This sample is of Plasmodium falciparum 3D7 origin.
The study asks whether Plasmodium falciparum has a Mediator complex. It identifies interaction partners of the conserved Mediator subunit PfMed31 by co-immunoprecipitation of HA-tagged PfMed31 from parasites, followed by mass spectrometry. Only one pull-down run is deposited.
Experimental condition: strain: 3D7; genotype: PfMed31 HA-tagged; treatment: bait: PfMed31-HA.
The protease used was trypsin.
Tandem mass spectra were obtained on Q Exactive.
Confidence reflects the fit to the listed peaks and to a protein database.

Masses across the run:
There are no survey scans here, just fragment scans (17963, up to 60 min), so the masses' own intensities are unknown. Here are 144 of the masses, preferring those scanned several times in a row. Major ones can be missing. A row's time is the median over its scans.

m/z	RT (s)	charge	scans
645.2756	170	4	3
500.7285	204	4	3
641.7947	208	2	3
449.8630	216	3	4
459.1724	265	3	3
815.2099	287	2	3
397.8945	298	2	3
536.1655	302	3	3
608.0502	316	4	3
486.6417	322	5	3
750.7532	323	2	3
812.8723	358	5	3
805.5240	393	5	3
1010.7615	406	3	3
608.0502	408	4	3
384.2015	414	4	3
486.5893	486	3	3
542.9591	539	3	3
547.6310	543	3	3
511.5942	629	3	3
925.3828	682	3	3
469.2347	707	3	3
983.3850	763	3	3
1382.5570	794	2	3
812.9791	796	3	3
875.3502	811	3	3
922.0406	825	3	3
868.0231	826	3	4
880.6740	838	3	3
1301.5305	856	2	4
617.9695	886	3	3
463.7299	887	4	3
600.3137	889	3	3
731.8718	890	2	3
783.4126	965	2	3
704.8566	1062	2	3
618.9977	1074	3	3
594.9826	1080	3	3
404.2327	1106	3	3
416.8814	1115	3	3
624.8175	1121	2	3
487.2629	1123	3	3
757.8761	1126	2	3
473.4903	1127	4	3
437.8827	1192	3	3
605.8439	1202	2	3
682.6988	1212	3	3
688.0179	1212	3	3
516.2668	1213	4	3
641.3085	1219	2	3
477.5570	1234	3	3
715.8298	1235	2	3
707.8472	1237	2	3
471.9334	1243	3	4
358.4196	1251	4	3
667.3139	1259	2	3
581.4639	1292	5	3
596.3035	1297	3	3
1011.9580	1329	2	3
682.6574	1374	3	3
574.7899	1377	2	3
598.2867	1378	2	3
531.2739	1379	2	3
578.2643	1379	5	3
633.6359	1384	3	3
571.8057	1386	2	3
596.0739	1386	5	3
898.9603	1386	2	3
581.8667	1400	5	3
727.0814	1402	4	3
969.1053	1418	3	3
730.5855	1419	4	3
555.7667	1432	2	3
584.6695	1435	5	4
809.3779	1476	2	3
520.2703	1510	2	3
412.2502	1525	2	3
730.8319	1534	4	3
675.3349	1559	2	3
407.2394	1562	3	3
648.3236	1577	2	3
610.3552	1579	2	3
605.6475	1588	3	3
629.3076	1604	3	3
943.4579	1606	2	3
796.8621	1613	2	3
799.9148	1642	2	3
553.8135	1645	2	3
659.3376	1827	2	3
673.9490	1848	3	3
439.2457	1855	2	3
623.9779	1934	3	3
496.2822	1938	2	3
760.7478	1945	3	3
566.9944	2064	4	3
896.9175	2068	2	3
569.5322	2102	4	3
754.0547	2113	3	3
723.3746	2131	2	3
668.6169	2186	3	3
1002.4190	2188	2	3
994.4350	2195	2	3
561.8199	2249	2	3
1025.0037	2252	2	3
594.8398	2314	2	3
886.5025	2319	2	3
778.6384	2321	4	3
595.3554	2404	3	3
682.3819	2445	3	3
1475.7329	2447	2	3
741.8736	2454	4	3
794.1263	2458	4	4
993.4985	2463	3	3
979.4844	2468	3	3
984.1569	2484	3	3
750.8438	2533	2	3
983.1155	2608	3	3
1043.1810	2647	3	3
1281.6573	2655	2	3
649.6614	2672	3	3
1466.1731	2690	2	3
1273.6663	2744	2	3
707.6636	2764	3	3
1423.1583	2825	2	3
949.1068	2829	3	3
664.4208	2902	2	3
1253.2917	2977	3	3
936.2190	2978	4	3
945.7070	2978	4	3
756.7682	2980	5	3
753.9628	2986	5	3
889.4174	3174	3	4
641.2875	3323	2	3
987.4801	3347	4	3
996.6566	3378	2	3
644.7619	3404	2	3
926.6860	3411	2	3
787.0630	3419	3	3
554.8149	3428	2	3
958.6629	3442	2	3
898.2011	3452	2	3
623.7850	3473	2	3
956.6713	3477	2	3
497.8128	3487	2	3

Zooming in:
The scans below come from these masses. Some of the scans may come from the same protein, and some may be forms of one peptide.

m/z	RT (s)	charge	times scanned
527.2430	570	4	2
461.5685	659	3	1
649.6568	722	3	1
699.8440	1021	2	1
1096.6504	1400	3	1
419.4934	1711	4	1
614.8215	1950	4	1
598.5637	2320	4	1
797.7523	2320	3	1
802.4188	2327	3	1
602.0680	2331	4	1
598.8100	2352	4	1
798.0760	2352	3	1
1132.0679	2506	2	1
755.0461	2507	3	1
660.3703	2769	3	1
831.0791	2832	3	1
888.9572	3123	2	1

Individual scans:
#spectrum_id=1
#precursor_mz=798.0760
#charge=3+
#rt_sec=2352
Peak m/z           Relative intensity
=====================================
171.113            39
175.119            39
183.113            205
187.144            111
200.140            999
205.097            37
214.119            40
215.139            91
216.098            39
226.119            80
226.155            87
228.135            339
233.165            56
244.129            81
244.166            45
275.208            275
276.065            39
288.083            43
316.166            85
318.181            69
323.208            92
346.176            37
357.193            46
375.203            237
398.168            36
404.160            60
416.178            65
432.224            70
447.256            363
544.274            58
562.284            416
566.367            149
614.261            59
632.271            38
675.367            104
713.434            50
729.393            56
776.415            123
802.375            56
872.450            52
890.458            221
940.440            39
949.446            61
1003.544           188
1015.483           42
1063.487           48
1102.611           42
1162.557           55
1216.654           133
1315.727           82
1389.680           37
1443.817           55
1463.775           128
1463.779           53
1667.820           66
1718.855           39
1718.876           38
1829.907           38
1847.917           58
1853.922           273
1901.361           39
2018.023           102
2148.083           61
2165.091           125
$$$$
Assigned peaks: 275.208 = y2 +KK, 447.256 = y4 +GD, 562.284 = y5 +N(deam), 675.367 = y6 +L, 776.415 = y7 +T, 890.458 = y8 +N, 1003.544 = y9 +L, 1102.611 = y10 +V, 1216.654 = y11 +N, 1315.727 = y12 +V, 1443.817 = y13 +K, 1718.876 = y15 +C(cam)D, 1847.917 = y16 +E, 2018.023 = y18 +GI, 2165.091 = y19 +F, 228.135 = b2 +NL, 375.203 = b3 +F, 432.224 = b4 +G, 1389.680 = b12, 544.274 = y5-H2O, 872.450 = y8-H2O, 1829.907 = y16-H2O, 2148.083 = y19-NH3, 357.193 = b3-H2O, 200.140 = a2, 171.113 = GI internal, 187.144 = TL-CO internal, 205.097 = FG internal, 214.119 = VN internal, 215.139 = TL internal, 216.098 = NT internal, 244.129 = DK internal, 276.065 = C(cam)D internal, 288.083 = N(deam)GD internal, 318.181 = LFG internal, 404.160 = C(cam)DK internal, 416.178 = N(deam)GDK internal
Best candidate: NLFGIEC(cam)DKVNVLNTLN(deam)GDKK - 99%

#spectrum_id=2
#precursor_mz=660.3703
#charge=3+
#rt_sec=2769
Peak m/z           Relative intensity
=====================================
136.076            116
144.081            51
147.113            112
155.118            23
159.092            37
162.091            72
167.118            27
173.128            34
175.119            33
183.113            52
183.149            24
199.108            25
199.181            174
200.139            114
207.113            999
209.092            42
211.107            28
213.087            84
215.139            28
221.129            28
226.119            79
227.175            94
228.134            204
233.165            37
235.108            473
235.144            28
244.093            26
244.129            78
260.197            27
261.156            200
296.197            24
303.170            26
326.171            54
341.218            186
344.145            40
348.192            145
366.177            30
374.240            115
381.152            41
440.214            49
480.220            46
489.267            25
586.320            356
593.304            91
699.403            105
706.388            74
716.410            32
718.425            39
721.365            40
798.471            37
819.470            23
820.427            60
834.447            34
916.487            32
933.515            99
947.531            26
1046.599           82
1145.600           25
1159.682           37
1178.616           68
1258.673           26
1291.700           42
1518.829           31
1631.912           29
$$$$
Assigned peaks: 147.113 = y1 +K, 261.156 = y2 +N, 374.240 = y3 +I, 489.267 = y4 +D, 586.320 = y5 +P, 699.403 = y6 +I, 798.471 = y7 +V, 1178.616 = y10 +NEH, 1291.700 = y11 +L, 1518.829 = y13 +NL, 1631.912 = y14 +L, 235.108 = b2 +SF, 348.192 = b3 +L, 244.129 = y2-NH3, 207.113 = a2, 199.181 = LL-CO internal, 200.139 = LN-CO internal, 213.087 = PD internal, 227.175 = LL internal, 228.134 = LN internal, 244.093 = NE internal, 326.171 = IPD internal, 341.218 = LLN internal, 366.177 = EHV internal, 381.152 = NEH internal, 440.214 = PDIN internal, 480.220 = NEHV internal
Best candidate: SFLLNLLNEHVIPDINK - 99%

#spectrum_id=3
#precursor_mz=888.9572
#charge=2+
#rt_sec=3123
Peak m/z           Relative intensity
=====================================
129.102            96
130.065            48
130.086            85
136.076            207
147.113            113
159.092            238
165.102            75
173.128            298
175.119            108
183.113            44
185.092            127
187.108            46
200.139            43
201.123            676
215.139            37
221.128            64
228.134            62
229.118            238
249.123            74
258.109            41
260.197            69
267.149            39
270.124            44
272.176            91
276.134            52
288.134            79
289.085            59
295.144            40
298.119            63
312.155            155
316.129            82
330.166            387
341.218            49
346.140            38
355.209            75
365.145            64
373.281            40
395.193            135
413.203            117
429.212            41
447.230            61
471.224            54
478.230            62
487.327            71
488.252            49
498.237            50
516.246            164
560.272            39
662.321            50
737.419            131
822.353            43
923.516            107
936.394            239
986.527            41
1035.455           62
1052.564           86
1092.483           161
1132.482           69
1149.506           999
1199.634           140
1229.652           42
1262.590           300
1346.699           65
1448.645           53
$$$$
Assigned peaks: 147.113 = y1 +K, 260.197 = y2 +I, 373.281 = y3 +L, 487.327 = y4 +N, 737.419 = y6 +SY, 923.516 = y8 +SV, 1052.564 = y9 +E, 1199.634 = y10 +F, 1346.699 = y11 +F, 229.118 = b2 +DL, 330.166 = b3 +T, 129.102 = y1-H2O, 130.086 = y1-NH3, 312.155 = b3-H2O, 413.203 = b4-H2O, 560.272 = b5-H2O, 201.123 = a2, 341.218 = NLI internal, 365.145 = SYN internal, 478.230 = SYNL internal, 136.076 = imm Y
Best candidate: DLTTFFESVSYNLIK - 99%

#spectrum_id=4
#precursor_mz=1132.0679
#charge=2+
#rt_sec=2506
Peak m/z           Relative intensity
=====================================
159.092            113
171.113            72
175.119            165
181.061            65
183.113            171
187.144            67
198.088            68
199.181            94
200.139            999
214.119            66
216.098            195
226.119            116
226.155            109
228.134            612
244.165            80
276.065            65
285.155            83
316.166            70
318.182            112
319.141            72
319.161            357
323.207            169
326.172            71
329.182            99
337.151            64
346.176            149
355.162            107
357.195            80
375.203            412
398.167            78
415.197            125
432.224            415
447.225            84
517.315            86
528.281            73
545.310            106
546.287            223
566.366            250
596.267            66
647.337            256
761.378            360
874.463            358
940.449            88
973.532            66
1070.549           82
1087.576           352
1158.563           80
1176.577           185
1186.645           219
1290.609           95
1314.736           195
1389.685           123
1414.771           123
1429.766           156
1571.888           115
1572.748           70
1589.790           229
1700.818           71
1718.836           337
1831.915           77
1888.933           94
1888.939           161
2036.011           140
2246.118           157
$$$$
Against scan 1, the neutral mass is about 129.08 Da lighter. Shared peaks include that scan's b2, b3, b4 and b12. Shifted by that mass: that scan's y6 to 546.287 (y5 here), y7 to 647.337 (y6 here), y8 to 761.378 (y7 here), y9 to 874.463 (y8 here), y10 to 973.532 (y9 here).
Assigned peaks: 319.161 = y3 +GDK, 546.287 = y5 +LN, 647.337 = y6 +T, 761.378 = y7 +N, 874.463 = y8 +L, 973.532 = y9 +V, 1087.576 = y10 +N, 1186.645 = y11 +V, 1314.736 = y12 +K, 1429.766 = y13 +D, 1589.790 = y14 +C(cam), 1718.836 = y15 +E, 1831.915 = y16 +I, 1888.939 = y17 +G, 2036.011 = y18 +F, 228.134 = b2 +NL, 375.203 = b3 +F, 432.224 = b4 +G, 545.310 = b5 +I, 1176.577 = b10, 1290.609 = b11 +N, 1389.685 = b12 +V, 1070.549 = y10-NH3, 357.195 = b3-H2O, 415.197 = b4-NH3, 528.281 = b5-NH3, 1158.563 = b10-H2O, 1700.818 = b15-NH3, 200.139 = a2, 517.315 = a5, 171.113 = GI internal, 198.088 = NT-H2O internal, 214.119 = VN internal, 216.098 = NT internal, 276.065 = C(cam)D internal, 285.155 = LNG internal, 318.182 = LFG internal, 329.182 = LNT internal, 447.225 = FGIE internal
Best candidate: NLFGIEC(cam)DKVNVLNTLNGDK - 98%

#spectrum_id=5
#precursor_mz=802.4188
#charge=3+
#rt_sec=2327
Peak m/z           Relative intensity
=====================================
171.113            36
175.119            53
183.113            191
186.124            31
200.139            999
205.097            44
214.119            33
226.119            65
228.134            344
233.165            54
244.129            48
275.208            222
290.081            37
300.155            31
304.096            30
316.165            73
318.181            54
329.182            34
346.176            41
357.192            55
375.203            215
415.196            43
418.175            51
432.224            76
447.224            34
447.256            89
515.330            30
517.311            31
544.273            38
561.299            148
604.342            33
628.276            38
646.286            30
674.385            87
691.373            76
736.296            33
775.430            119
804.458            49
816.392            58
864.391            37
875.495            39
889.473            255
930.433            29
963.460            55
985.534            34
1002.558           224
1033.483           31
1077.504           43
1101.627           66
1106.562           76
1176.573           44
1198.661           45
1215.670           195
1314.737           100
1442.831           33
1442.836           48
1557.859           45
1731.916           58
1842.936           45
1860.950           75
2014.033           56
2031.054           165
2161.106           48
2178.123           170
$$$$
Against scan 1, the neutral mass is about 13.03 Da heavier. The peaks in common include that scan's b2, b3, b4, y2 and y4. Moved by the same mass: scan 1's y15 to 1731.916, y16 to 1860.950, y18 to 2031.054, y19 to 2178.123.
Assigned peaks: 275.208 = y2 +KK, 447.256 = y4 +GD, 561.299 = y5 +N, 674.385 = y6 +L, 775.430 = y7 +T, 889.473 = y8 +N, 1002.558 = y9 +L, 1101.627 = y10 +V, 1215.670 = y11 +N, 1314.737 = y12 +V, 1442.831 = y13 +K, 1557.859 = y14 +D, 1731.916 = y15 +C(pam), 1860.950 = y16 +E, 2031.054 = y18 +GI, 2178.123 = y19 +F, 228.134 = b2 +NL, 375.203 = b3 +F, 432.224 = b4 +G, 544.273 = y5-NH3, 329.182 = y6-NH3++, 985.534 = y9-NH3, 1842.936 = y16-H2O, 2014.033 = y18-NH3, 2161.106 = y19-NH3, 357.192 = b3-H2O, 415.196 = b4-NH3, 200.139 = a2, 171.113 = GI internal, 186.124 = VN-CO internal, 205.097 = FG internal, 214.119 = VN internal, 244.129 = DK internal, 290.081 = C(pam)D internal, 300.155 = GIE internal, 304.096 = EC(pam) internal, 318.181 = LFG internal, 418.175 = C(pam)DK internal, 447.224 = FGIE internal
Best candidate: NLFGIEC(pam)DKVNVLNTLNGDKK - 85%

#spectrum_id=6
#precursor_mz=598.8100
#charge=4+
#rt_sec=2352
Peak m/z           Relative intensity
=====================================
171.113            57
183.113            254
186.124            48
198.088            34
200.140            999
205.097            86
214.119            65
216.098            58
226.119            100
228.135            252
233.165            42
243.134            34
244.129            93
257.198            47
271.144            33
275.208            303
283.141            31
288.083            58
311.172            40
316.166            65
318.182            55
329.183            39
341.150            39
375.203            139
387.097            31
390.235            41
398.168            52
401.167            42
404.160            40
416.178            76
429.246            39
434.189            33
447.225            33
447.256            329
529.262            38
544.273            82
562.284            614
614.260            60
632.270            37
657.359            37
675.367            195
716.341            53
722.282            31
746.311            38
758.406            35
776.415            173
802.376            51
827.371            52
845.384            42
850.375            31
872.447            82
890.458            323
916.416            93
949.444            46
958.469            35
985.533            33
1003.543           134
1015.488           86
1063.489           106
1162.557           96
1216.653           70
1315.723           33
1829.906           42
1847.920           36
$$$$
The same neutral mass as scan 1, in a different charge state and at about the same time. The peaks in common include scan 1's y5, y6, y7, y8, y9, y11, y12 and y16.
Assigned peaks: 275.208 = y2 +KK, 390.235 = y3 +D, 447.256 = y4 +G, 562.284 = y5 +N(deam), 675.367 = y6 +L, 776.415 = y7 +T, 890.458 = y8 +N, 1003.543 = y9 +L, 1216.653 = y11 +NV, 1315.723 = y12 +V, 1847.920 = y16, 228.135 = b2 +NL, 375.203 = b3 +F, 257.198 = y2-H2O, 429.246 = y4-H2O, 544.273 = y5-H2O, 657.359 = y6-H2O, 329.183 = y6-H2O++, 758.406 = y7-H2O, 872.447 = y8-H2O, 985.533 = y9-H2O, 1829.906 = y16-H2O, 200.140 = a2, 171.113 = GI internal, 186.124 = VN-CO internal, 198.088 = NT-H2O internal, 205.097 = FG internal, 214.119 = VN internal, 216.098 = NT internal, 243.134 = IE internal, 244.129 = DK internal, 288.083 = N(deam)GD internal, 318.182 = LFG internal, 401.167 = LN(deam)GD internal, 404.160 = C(cam)DK internal, 416.178 = N(deam)GDK internal, 447.225 = FGIE internal
Best candidate: NLFGIEC(cam)DKVNVLNTLN(deam)GDKK - 99%

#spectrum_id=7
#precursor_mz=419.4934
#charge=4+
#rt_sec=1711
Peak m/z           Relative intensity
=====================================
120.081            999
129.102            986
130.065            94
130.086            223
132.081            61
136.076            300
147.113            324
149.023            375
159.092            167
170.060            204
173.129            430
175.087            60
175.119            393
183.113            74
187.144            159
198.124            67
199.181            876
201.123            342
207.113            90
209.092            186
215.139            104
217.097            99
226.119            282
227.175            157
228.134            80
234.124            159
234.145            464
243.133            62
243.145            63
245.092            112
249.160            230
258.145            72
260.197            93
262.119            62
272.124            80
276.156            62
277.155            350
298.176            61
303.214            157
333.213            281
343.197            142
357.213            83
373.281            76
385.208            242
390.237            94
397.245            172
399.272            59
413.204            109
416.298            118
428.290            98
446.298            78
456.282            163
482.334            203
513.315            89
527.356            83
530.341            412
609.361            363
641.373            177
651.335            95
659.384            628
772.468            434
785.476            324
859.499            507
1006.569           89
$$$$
Assigned peaks: 175.119 = y1 +R, 303.214 = y2 +K, 416.298 = y3 +I, 530.341 = y4 +N, 659.384 = y5 +E, 772.468 = y6 +L, 859.499 = y7 +S, 1006.569 = y8 +F, 343.197 = b3 +VKD, 456.282 = b4 +L, 399.272 = y3-NH3, 513.315 = y4-NH3, 641.373 = y5-H2O, 428.290 = a4, 357.213 = KDL internal, 120.081 = imm F
Best candidate: VKDLVNFSLENIKR - 99%
Likely also present: LIYLVSK/2 at m/z 418.27, with 147.113 = y1, 227.175 = b2, 234.145 = y2, 333.213 = y3, 390.237 = b3, 446.298 = y4, 609.361 = y5

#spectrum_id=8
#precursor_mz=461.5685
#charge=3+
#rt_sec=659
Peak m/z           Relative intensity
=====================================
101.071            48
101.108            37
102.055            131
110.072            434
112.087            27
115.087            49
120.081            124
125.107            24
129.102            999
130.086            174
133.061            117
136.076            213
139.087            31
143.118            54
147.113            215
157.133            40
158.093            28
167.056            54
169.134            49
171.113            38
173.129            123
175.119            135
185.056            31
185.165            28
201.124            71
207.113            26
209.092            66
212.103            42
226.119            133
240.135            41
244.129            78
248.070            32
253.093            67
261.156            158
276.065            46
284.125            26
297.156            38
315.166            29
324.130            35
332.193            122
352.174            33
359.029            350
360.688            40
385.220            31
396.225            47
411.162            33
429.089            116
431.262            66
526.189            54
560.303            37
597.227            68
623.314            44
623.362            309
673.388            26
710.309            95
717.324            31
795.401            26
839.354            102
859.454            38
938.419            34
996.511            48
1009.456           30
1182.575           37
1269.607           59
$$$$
Assigned peaks: 147.113 = y1 +K, 261.156 = y2 +N, 332.193 = y3 +A, 431.262 = y4 +V, 560.303 = y5 +E, 673.388 = y6 +L, 859.454 = y8 +DA, 996.511 = y9 +H, 1182.575 = y11 +GE, 1269.607 = y12 +S, 201.124 = b2 +LS, 710.309 = b7, 129.102 = y1-H2O, 130.086 = y1-NH3, 244.129 = y2-NH3, 315.166 = y3-NH3, 240.135 = b3-H2O, 173.129 = a2, 324.130 = GEH internal, 411.162 = SGEH internal, 101.108 = imm K, 102.055 = imm E, 110.072 = imm H
Best candidate: LSGEHDALEVANK - 99%

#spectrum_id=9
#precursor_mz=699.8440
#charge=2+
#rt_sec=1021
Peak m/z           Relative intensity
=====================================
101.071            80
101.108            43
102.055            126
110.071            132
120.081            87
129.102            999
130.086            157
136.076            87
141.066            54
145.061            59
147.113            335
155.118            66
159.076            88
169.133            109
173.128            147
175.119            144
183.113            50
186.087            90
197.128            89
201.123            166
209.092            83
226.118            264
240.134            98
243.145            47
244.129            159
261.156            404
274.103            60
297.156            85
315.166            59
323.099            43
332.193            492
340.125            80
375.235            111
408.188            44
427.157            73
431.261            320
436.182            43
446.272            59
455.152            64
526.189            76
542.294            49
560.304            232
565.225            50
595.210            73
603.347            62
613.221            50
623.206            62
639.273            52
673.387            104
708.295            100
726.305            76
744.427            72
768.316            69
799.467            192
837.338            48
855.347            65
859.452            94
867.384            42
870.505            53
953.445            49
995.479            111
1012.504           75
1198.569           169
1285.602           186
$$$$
Against scan 8, this peptide measures about 15.99 Da heavier. Recurring here: that scan's b2, y1, y2, y3, y4, y5, y6 and y8. Shifted by that mass: that scan's b7 to 726.305, y9 to 1012.504, y11 to 1198.569, y12 to 1285.602.
Assigned peaks: 147.113 = y1 +K, 261.156 = y2 +N, 332.193 = y3 +A, 431.261 = y4 +V, 560.304 = y5 +E, 673.387 = y6 +L, 744.427 = y7 +A, 859.452 = y8 +D, 1012.504 = y9 +H(ox), 1198.569 = y11 +GE, 1285.602 = y12 +S, 201.123 = b2 +LS, 726.305 = b7, 129.102 = y1-H2O, 130.086 = y1-NH3, 243.145 = y2-H2O, 244.129 = y2-NH3, 315.166 = y3-NH3, 542.294 = y5-H2O, 995.479 = y9-NH3, 183.113 = b2-H2O, 240.134 = b3-H2O, 708.295 = b7-H2O, 173.128 = a2, 145.061 = SG internal, 186.087 = AN internal, 274.103 = SGE internal, 340.125 = GEH(ox) internal, 427.157 = SGEH(ox) internal, 455.152 = GEH(ox)D internal, 101.108 = imm K, 102.055 = imm E, 110.071 = imm H
Best candidate: LSGEH(ox)DALEVANK - 90%

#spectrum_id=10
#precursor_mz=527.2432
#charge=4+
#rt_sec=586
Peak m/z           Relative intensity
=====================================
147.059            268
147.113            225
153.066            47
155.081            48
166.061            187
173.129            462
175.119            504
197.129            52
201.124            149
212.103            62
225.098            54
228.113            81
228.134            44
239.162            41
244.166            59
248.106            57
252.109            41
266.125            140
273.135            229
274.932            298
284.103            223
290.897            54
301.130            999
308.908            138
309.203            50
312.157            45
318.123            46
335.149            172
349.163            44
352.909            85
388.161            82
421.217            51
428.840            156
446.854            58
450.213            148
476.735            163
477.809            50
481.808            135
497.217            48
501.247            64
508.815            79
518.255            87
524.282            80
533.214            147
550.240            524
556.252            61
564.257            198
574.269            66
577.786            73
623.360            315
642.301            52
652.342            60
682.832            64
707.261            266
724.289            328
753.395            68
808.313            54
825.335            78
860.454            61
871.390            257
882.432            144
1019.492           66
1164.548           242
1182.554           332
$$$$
Assigned peaks: -
Best candidate: none found

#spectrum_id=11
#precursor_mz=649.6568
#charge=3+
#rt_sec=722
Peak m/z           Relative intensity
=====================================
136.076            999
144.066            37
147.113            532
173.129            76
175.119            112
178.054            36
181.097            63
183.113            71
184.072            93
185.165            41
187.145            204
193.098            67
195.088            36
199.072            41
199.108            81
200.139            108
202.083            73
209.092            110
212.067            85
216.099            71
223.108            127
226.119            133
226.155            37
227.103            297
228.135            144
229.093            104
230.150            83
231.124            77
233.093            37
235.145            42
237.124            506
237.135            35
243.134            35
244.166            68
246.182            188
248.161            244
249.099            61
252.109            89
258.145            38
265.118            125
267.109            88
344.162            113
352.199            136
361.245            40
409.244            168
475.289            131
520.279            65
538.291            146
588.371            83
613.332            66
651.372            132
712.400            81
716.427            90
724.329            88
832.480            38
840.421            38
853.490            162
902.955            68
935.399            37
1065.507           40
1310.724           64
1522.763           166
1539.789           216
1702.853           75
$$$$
Assigned peaks: 147.113 = y1 +K, 248.161 = y2 +T, 361.245 = y3 +I, 475.289 = y4 +N, 588.371 = y5 +I, 716.427 = y6 +Q, 853.490 = y7 +H, 1310.724 = y11, 1539.789 = y13 +ND, 1702.853 = y14 +Y, 144.066 = b1 +(ac)-T, 230.150 = y2-H2O, 1522.763 = y13-NH3, 227.103 = b2-H2O, 200.139 = IN-CO internal, 216.099 = NT internal, 228.135 = IN internal, 237.124 = TY-CO internal, 265.118 = TY internal, 136.076 = imm Y
Best candidate: (ac)-TTYNDNTNKHQINITK - 99%
Likely also present: TIHENENDNNNLEYVK/3 at m/z 649.30, with 246.182 = y2, 352.199 = b3, 409.244 = y3, 538.291 = y4, 651.372 = y5, 724.329 = b6

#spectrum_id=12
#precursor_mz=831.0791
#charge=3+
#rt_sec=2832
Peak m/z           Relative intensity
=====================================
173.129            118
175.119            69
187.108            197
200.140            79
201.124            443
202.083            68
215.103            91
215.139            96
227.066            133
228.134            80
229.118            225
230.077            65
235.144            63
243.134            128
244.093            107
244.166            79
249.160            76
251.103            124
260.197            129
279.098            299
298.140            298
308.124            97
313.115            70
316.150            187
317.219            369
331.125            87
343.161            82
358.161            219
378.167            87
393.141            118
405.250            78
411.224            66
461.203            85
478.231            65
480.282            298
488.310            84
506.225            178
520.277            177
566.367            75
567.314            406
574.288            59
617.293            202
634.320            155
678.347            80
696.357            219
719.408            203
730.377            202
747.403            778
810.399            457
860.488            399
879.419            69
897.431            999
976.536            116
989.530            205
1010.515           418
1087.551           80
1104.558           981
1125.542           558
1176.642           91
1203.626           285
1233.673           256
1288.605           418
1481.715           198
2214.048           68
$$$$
Assigned peaks: 260.197 = y2 +IK, 317.219 = y3 +G, 480.282 = y4 +Y, 567.314 = y5 +S, 696.357 = y6 +E, 810.399 = y7 +N, 897.431 = y8 +S, 1010.515 = y9 +L, 1125.542 = y10 +D, 1288.605 = y11 +Y, 405.250 = b3 +KIY, 520.277 = b4 +D, 634.320 = b5 +N, 747.403 = b6 +I, 860.488 = b7 +L, 989.530 = b8 +E, 1104.558 = b9 +D, 1203.626 = b10 +V, 1481.715 = b12 +YD, 678.347 = y6-H2O, 879.419 = y8-H2O, 617.293 = b5-NH3, 730.377 = b6-NH3, 719.408 = a6, 173.129 = LS-CO internal, 187.108 = DV-CO internal, 200.140 = NI-CO internal, 201.124 = LS internal, 202.083 = SN internal, 215.103 = DV internal, 215.139 = LE-CO internal, 228.134 = NI internal, 230.077 = DN internal, 243.134 = LE internal, 244.093 = NE internal, 251.103 = SY internal, 279.098 = YD internal, 308.124 = SYG internal, 313.115 = SNE-H2O internal, 331.125 = SNE internal, 343.161 = DNI internal, 358.161 = LED internal, 378.167 = DVY internal, 393.141 = YDN internal, 506.225 = IYDN internal
Best candidate: KIYDNILEDVYDLSNESYGIK - 99%
Likely also present: DLSIGSIDPYIVELK/2 at m/z 831.45, with 229.118 = b2, 316.150 = b3, 488.310 = y4, 976.536 = y8, 1233.673 = y11

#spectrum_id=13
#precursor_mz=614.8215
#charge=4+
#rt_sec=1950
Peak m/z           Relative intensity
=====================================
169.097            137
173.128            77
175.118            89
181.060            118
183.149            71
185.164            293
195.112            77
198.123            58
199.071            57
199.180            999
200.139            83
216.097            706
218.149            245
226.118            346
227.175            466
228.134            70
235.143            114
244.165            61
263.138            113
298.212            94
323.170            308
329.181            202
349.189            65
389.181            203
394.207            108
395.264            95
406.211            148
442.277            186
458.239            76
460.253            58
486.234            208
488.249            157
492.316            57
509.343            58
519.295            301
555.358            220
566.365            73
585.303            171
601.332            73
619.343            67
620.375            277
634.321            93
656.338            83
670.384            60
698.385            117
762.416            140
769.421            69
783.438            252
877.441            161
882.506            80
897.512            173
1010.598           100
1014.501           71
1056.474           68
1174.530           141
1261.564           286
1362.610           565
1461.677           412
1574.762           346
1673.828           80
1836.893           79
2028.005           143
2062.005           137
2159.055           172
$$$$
Assigned peaks: 218.149 = y2 +AK, 349.189 = y3 +M, 406.211 = y4 +G, 519.295 = y5 +L, 634.321 = y6 +D, 762.416 = y7 +K, 877.441 = y8 +D, 1014.501 = y9 +H, 1174.530 = y10 +C(cam), 1261.564 = y11 +S, 1362.610 = y12 +T, 1461.677 = y13 +V, 1574.762 = y14 +I, 1673.828 = y15 +V, 1836.893 = y16 +Y, 2062.005 = y18 +PQ, 2159.055 = y19 +P, 227.175 = b2 +LI, 298.212 = b3 +A, 395.264 = b4 +P, 492.316 = b5 +P, 620.375 = b6 +Q, 783.438 = b7 +Y, 882.506 = b8 +V, 200.139 = y2-H2O, 389.181 = y4-NH3, 199.180 = a2, 169.097 = AP internal, 195.112 = PP internal, 198.123 = PQ-CO internal, 226.118 = PQ internal, 235.143 = YV-CO internal, 263.138 = YV internal, 323.170 = PPQ internal, 394.207 = APPQ internal, 486.234 = PPQY internal, 488.249 = PQYV internal, 585.303 = PPQYV internal, 601.332 = PQYVI internal, 698.385 = PPQYVI internal
Best candidate: LIAPPQYVIVTSC(cam)HDKDLGMAK - 99%

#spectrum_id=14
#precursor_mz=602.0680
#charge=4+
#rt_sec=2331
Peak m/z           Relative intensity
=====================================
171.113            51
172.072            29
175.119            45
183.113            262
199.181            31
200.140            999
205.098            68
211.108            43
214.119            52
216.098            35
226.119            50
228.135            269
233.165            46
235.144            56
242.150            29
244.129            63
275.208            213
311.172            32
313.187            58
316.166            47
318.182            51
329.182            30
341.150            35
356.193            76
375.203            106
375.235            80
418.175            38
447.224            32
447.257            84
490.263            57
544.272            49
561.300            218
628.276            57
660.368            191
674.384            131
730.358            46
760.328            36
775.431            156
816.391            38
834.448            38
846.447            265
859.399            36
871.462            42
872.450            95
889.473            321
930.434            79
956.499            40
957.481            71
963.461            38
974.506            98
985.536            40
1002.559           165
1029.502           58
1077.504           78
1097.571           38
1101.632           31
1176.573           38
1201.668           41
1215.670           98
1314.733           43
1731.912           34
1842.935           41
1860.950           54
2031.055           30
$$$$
Same neutral mass as scan 5, in a different charge state and at about the same time. The peaks in common include scan 5's y8, y9, y10, y11, y12, y15, y16 and y18.
Assigned peaks: 275.208 = y2 +KK, 447.257 = y4 +GD, 561.300 = y5 +N, 674.384 = y6 +L, 775.431 = y7 +T, 889.473 = y8 +N, 1002.559 = y9 +L, 1101.632 = y10 +V, 1215.670 = y11 +N, 1314.733 = y12 +V, 1731.912 = y15 +C(pam)DK, 1860.950 = y16 +E, 2031.055 = y18 +GI, 228.135 = b2 +NL, 375.203 = b3 +F, 544.272 = y5-NH3, 329.182 = y6-NH3++, 871.462 = y8-H2O, 872.450 = y8-NH3, 985.536 = y9-NH3, 1842.935 = y16-H2O, 211.108 = b2-NH3, 200.140 = a2, 171.113 = GI internal, 172.072 = NG internal, 205.098 = FG internal, 214.119 = VN internal, 216.098 = NT internal, 244.129 = DK internal, 313.187 = VNV internal, 318.182 = LFG internal, 418.175 = C(pam)DK internal, 447.224 = FGIE internal
Best candidate: NLFGIEC(pam)DKVNVLNTLNGDKK - 70%

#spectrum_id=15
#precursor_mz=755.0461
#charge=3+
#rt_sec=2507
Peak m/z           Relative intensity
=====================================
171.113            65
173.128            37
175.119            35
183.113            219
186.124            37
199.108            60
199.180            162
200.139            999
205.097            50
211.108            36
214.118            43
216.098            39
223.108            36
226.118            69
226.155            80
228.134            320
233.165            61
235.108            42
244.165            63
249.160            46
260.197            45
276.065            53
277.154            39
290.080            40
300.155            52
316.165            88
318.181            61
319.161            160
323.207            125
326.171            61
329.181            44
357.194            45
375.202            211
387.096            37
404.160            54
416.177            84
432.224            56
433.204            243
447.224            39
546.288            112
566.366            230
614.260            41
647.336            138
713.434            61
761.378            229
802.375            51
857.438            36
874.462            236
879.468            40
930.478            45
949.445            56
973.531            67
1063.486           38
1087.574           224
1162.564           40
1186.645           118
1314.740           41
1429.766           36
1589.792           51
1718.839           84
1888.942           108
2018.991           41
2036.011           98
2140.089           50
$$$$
The same neutral mass as scan 4, at another charge and at about the same time. Shared peaks include that scan's y10, y11, y12, y13, y14, y15, y17 and y18.
Assigned peaks: 319.161 = y3 +GDK, 433.204 = y4 +N, 546.288 = y5 +L, 647.336 = y6 +T, 761.378 = y7 +N, 874.462 = y8 +L, 973.531 = y9 +V, 1087.574 = y10 +N, 1186.645 = y11 +V, 1314.740 = y12 +K, 1429.766 = y13 +D, 1589.792 = y14 +C(cam), 1718.839 = y15 +E, 1888.942 = y17 +GI, 2036.011 = y18 +F, 228.134 = b2 +NL, 375.202 = b3 +F, 432.224 = b4 +G, 416.177 = y4-NH3, 857.438 = y8-NH3, 2018.991 = y18-NH3, 211.108 = b2-NH3, 357.194 = b3-H2O, 200.139 = a2, 171.113 = GI internal, 186.124 = VN-CO internal, 205.097 = FG internal, 214.118 = VN internal, 216.098 = NT internal, 276.065 = C(cam)D internal, 290.080 = EC(cam) internal, 300.155 = GIE internal, 318.181 = LFG internal, 329.181 = LNT internal, 404.160 = C(cam)DK internal, 447.224 = FGIE internal
Best candidate: NLFGIEC(cam)DKVNVLNTLNGDK - 90%

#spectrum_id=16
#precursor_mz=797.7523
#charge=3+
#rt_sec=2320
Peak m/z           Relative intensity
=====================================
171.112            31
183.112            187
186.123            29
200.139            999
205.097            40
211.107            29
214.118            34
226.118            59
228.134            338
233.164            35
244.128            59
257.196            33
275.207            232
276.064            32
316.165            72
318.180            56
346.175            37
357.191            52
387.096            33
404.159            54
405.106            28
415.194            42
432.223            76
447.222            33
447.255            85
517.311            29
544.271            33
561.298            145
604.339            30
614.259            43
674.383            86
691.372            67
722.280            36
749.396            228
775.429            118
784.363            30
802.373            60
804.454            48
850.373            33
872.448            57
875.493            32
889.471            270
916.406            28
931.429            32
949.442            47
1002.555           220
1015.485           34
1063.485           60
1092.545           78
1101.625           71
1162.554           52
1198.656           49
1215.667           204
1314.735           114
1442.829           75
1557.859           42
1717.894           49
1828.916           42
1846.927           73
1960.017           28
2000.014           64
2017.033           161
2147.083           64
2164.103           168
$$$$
Relative to scan 1, this peptide measures about 0.97 Da lighter. The peaks in common include that scan's b2, b4, y2 and y4. Shifted by that mass: that scan's y6 to 674.383, y7 to 775.429, y8 to 889.471, y9 to 1002.555, y10 to 1101.625.
Assigned peaks: 275.207 = y2 +KK, 447.255 = y4 +GD, 561.298 = y5 +N, 674.383 = y6 +L, 775.429 = y7 +T, 889.471 = y8 +N, 1002.555 = y9 +L, 1101.625 = y10 +V, 1215.667 = y11 +N, 1314.735 = y12 +V, 1442.829 = y13 +K, 1557.859 = y14 +D, 1717.894 = y15 +C(cam), 1846.927 = y16 +E, 1960.017 = y17 +I, 2017.033 = y18 +G, 2164.103 = y19 +F, 228.134 = b2 +NL, 432.223 = b4 +FG, 257.196 = y2-H2O, 544.271 = y5-NH3, 872.448 = y8-NH3, 1828.916 = y16-H2O, 2000.014 = y18-NH3, 2147.083 = y19-NH3, 211.107 = b2-NH3, 357.191 = b3-H2O, 415.194 = b4-NH3, 200.139 = a2, 171.112 = GI internal, 186.123 = VN-CO internal, 205.097 = FG internal, 214.118 = VN internal, 244.128 = DK internal, 276.064 = C(cam)D internal, 318.180 = LFG internal, 387.096 = EC(cam)D-H2O internal, 404.159 = C(cam)DK internal, 405.106 = EC(cam)D internal, 447.222 = FGIE internal
Best candidate: NLFGIEC(cam)DKVNVLNTLNGDKK - 99%

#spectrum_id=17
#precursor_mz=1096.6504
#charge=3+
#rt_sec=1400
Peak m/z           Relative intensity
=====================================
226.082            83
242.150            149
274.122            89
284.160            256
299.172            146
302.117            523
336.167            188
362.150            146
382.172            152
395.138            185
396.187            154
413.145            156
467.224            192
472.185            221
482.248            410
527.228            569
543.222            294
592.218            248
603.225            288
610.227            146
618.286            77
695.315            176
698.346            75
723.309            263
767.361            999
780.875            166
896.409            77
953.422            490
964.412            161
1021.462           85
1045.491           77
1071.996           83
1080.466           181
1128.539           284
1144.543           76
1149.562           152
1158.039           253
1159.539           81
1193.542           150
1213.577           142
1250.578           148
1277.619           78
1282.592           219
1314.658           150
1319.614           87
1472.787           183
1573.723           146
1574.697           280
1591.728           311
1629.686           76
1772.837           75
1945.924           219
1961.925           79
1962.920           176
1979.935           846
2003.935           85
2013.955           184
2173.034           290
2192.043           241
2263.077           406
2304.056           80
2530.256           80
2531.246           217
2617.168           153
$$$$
Assigned peaks: -
Best candidate: none found

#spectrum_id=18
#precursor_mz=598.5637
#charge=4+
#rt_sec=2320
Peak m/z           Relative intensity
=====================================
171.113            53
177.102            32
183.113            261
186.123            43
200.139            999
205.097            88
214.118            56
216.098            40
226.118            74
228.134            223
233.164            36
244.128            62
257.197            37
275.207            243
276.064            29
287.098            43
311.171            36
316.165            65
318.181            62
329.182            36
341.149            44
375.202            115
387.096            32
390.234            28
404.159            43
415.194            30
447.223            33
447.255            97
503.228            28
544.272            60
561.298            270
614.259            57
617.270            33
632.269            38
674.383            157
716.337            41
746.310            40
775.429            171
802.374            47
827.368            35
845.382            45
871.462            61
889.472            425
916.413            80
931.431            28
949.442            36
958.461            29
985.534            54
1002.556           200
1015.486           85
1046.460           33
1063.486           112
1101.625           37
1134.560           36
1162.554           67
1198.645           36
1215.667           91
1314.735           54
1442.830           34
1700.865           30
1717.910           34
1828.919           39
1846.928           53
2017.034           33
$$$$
Same neutral mass as scan 16, at another charge and at about the same time. Shared peaks include that scan's y8, y9, y10, y11, y12, y13, y16 and y18.
Assigned peaks: 275.207 = y2 +KK, 390.234 = y3 +D, 447.255 = y4 +G, 561.298 = y5 +N, 674.383 = y6 +L, 775.429 = y7 +T, 889.472 = y8 +N, 1002.556 = y9 +L, 1101.625 = y10 +V, 1215.667 = y11 +N, 1314.735 = y12 +V, 1442.830 = y13 +K, 1846.928 = y16 +EC(cam)D, 2017.034 = y18 +GI, 228.134 = b2 +NL, 375.202 = b3 +F, 257.197 = y2-H2O, 544.272 = y5-NH3, 329.182 = y6-NH3++, 871.462 = y8-H2O, 985.534 = y9-NH3, 1198.645 = y11-NH3, 1828.919 = y16-H2O, 415.194 = b4-NH3, 200.139 = a2, 171.113 = GI internal, 177.102 = FG-CO internal, 186.123 = VN-CO internal, 205.097 = FG internal, 214.118 = VN internal, 216.098 = NT internal, 244.128 = DK internal, 276.064 = C(cam)D internal, 287.098 = NGD internal, 318.181 = LFG internal, 404.159 = C(cam)DK internal, 447.223 = FGIE internal, 503.228 = C(cam)DKV internal
Best candidate: NLFGIEC(cam)DKVNVLNTLNGDKK - 99%

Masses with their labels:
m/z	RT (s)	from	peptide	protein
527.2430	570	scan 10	unassigned	-
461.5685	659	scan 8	LSGEHDALEVANK	60S ribosomal protein L23 (Q8IE82)
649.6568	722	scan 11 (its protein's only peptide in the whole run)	(ac)-TTYNDNTNKHQINITK	DNA-directed RNA polymerase II subunit RPB3, putative (Q8I2S6) (rests on one peptide)
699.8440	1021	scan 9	LSGEH(ox)DALEVANK	60S ribosomal protein L23 (Q8IE82)
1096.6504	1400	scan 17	unassigned	-
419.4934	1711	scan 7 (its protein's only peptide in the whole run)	VKDLVNFSLENIKR	protein-L-isoaspartate(D-aspartate) O-methyltransferase (A0A144A3E6) (rests on one peptide)
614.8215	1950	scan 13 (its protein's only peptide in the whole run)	LIAPPQYVIVTSC(cam)HDKDLGMAK	eIF2alpha (rests on one peptide)
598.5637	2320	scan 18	NLFGIEC(cam)DKVNVLNTLNGDKK	60S ribosomal protein L23 (Q8IE82)
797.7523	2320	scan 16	NLFGIEC(cam)DKVNVLNTLNGDKK	60S ribosomal protein L23 (Q8IE82)
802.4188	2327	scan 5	NLFGIEC(pam)DKVNVLNTLNGDKK	60S ribosomal protein L23 (Q8IE82)
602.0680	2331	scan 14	NLFGIEC(pam)DKVNVLNTLNGDKK (uncertain)	60S ribosomal protein L23 (Q8IE82), if the peptide is right
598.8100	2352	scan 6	NLFGIEC(cam)DKVNVLNTLN(deam)GDKK	60S ribosomal protein L23 (Q8IE82)
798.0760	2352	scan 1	NLFGIEC(cam)DKVNVLNTLN(deam)GDKK	60S ribosomal protein L23 (Q8IE82)
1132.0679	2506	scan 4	NLFGIEC(cam)DKVNVLNTLNGDK	60S ribosomal protein L23 (Q8IE82)
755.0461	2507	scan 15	NLFGIEC(cam)DKVNVLNTLNGDK	60S ribosomal protein L23 (Q8IE82)
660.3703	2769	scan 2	SFLLNLLNEHVIPDINK	GTP-binding protein, putative (Q8IKL1)
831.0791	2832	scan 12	KIYDNILEDVYDLSNESYGIK	Ras-related protein Rab-2 (Q8I5A9)
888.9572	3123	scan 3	DLTTFFESVSYNLIK	GTP-binding protein, putative (Q8IKL1)

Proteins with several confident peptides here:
- Scans 1, 4, 5, 6, 8, 9, 15, 16 and 18: 3 peptides of 60S ribosomal protein L23 (PF3D7_1323400, Q8IE82). These scans cover residues 149-169 and 174-186 of its 190 residues. Scan 14 may belong here too.
- Scans 2 and 3: 2 peptides of GTP-binding protein, putative (PF3D7_1462300, Q8IKL1). These scans cover residues 170-186 and 813-827 of its 1357 residues.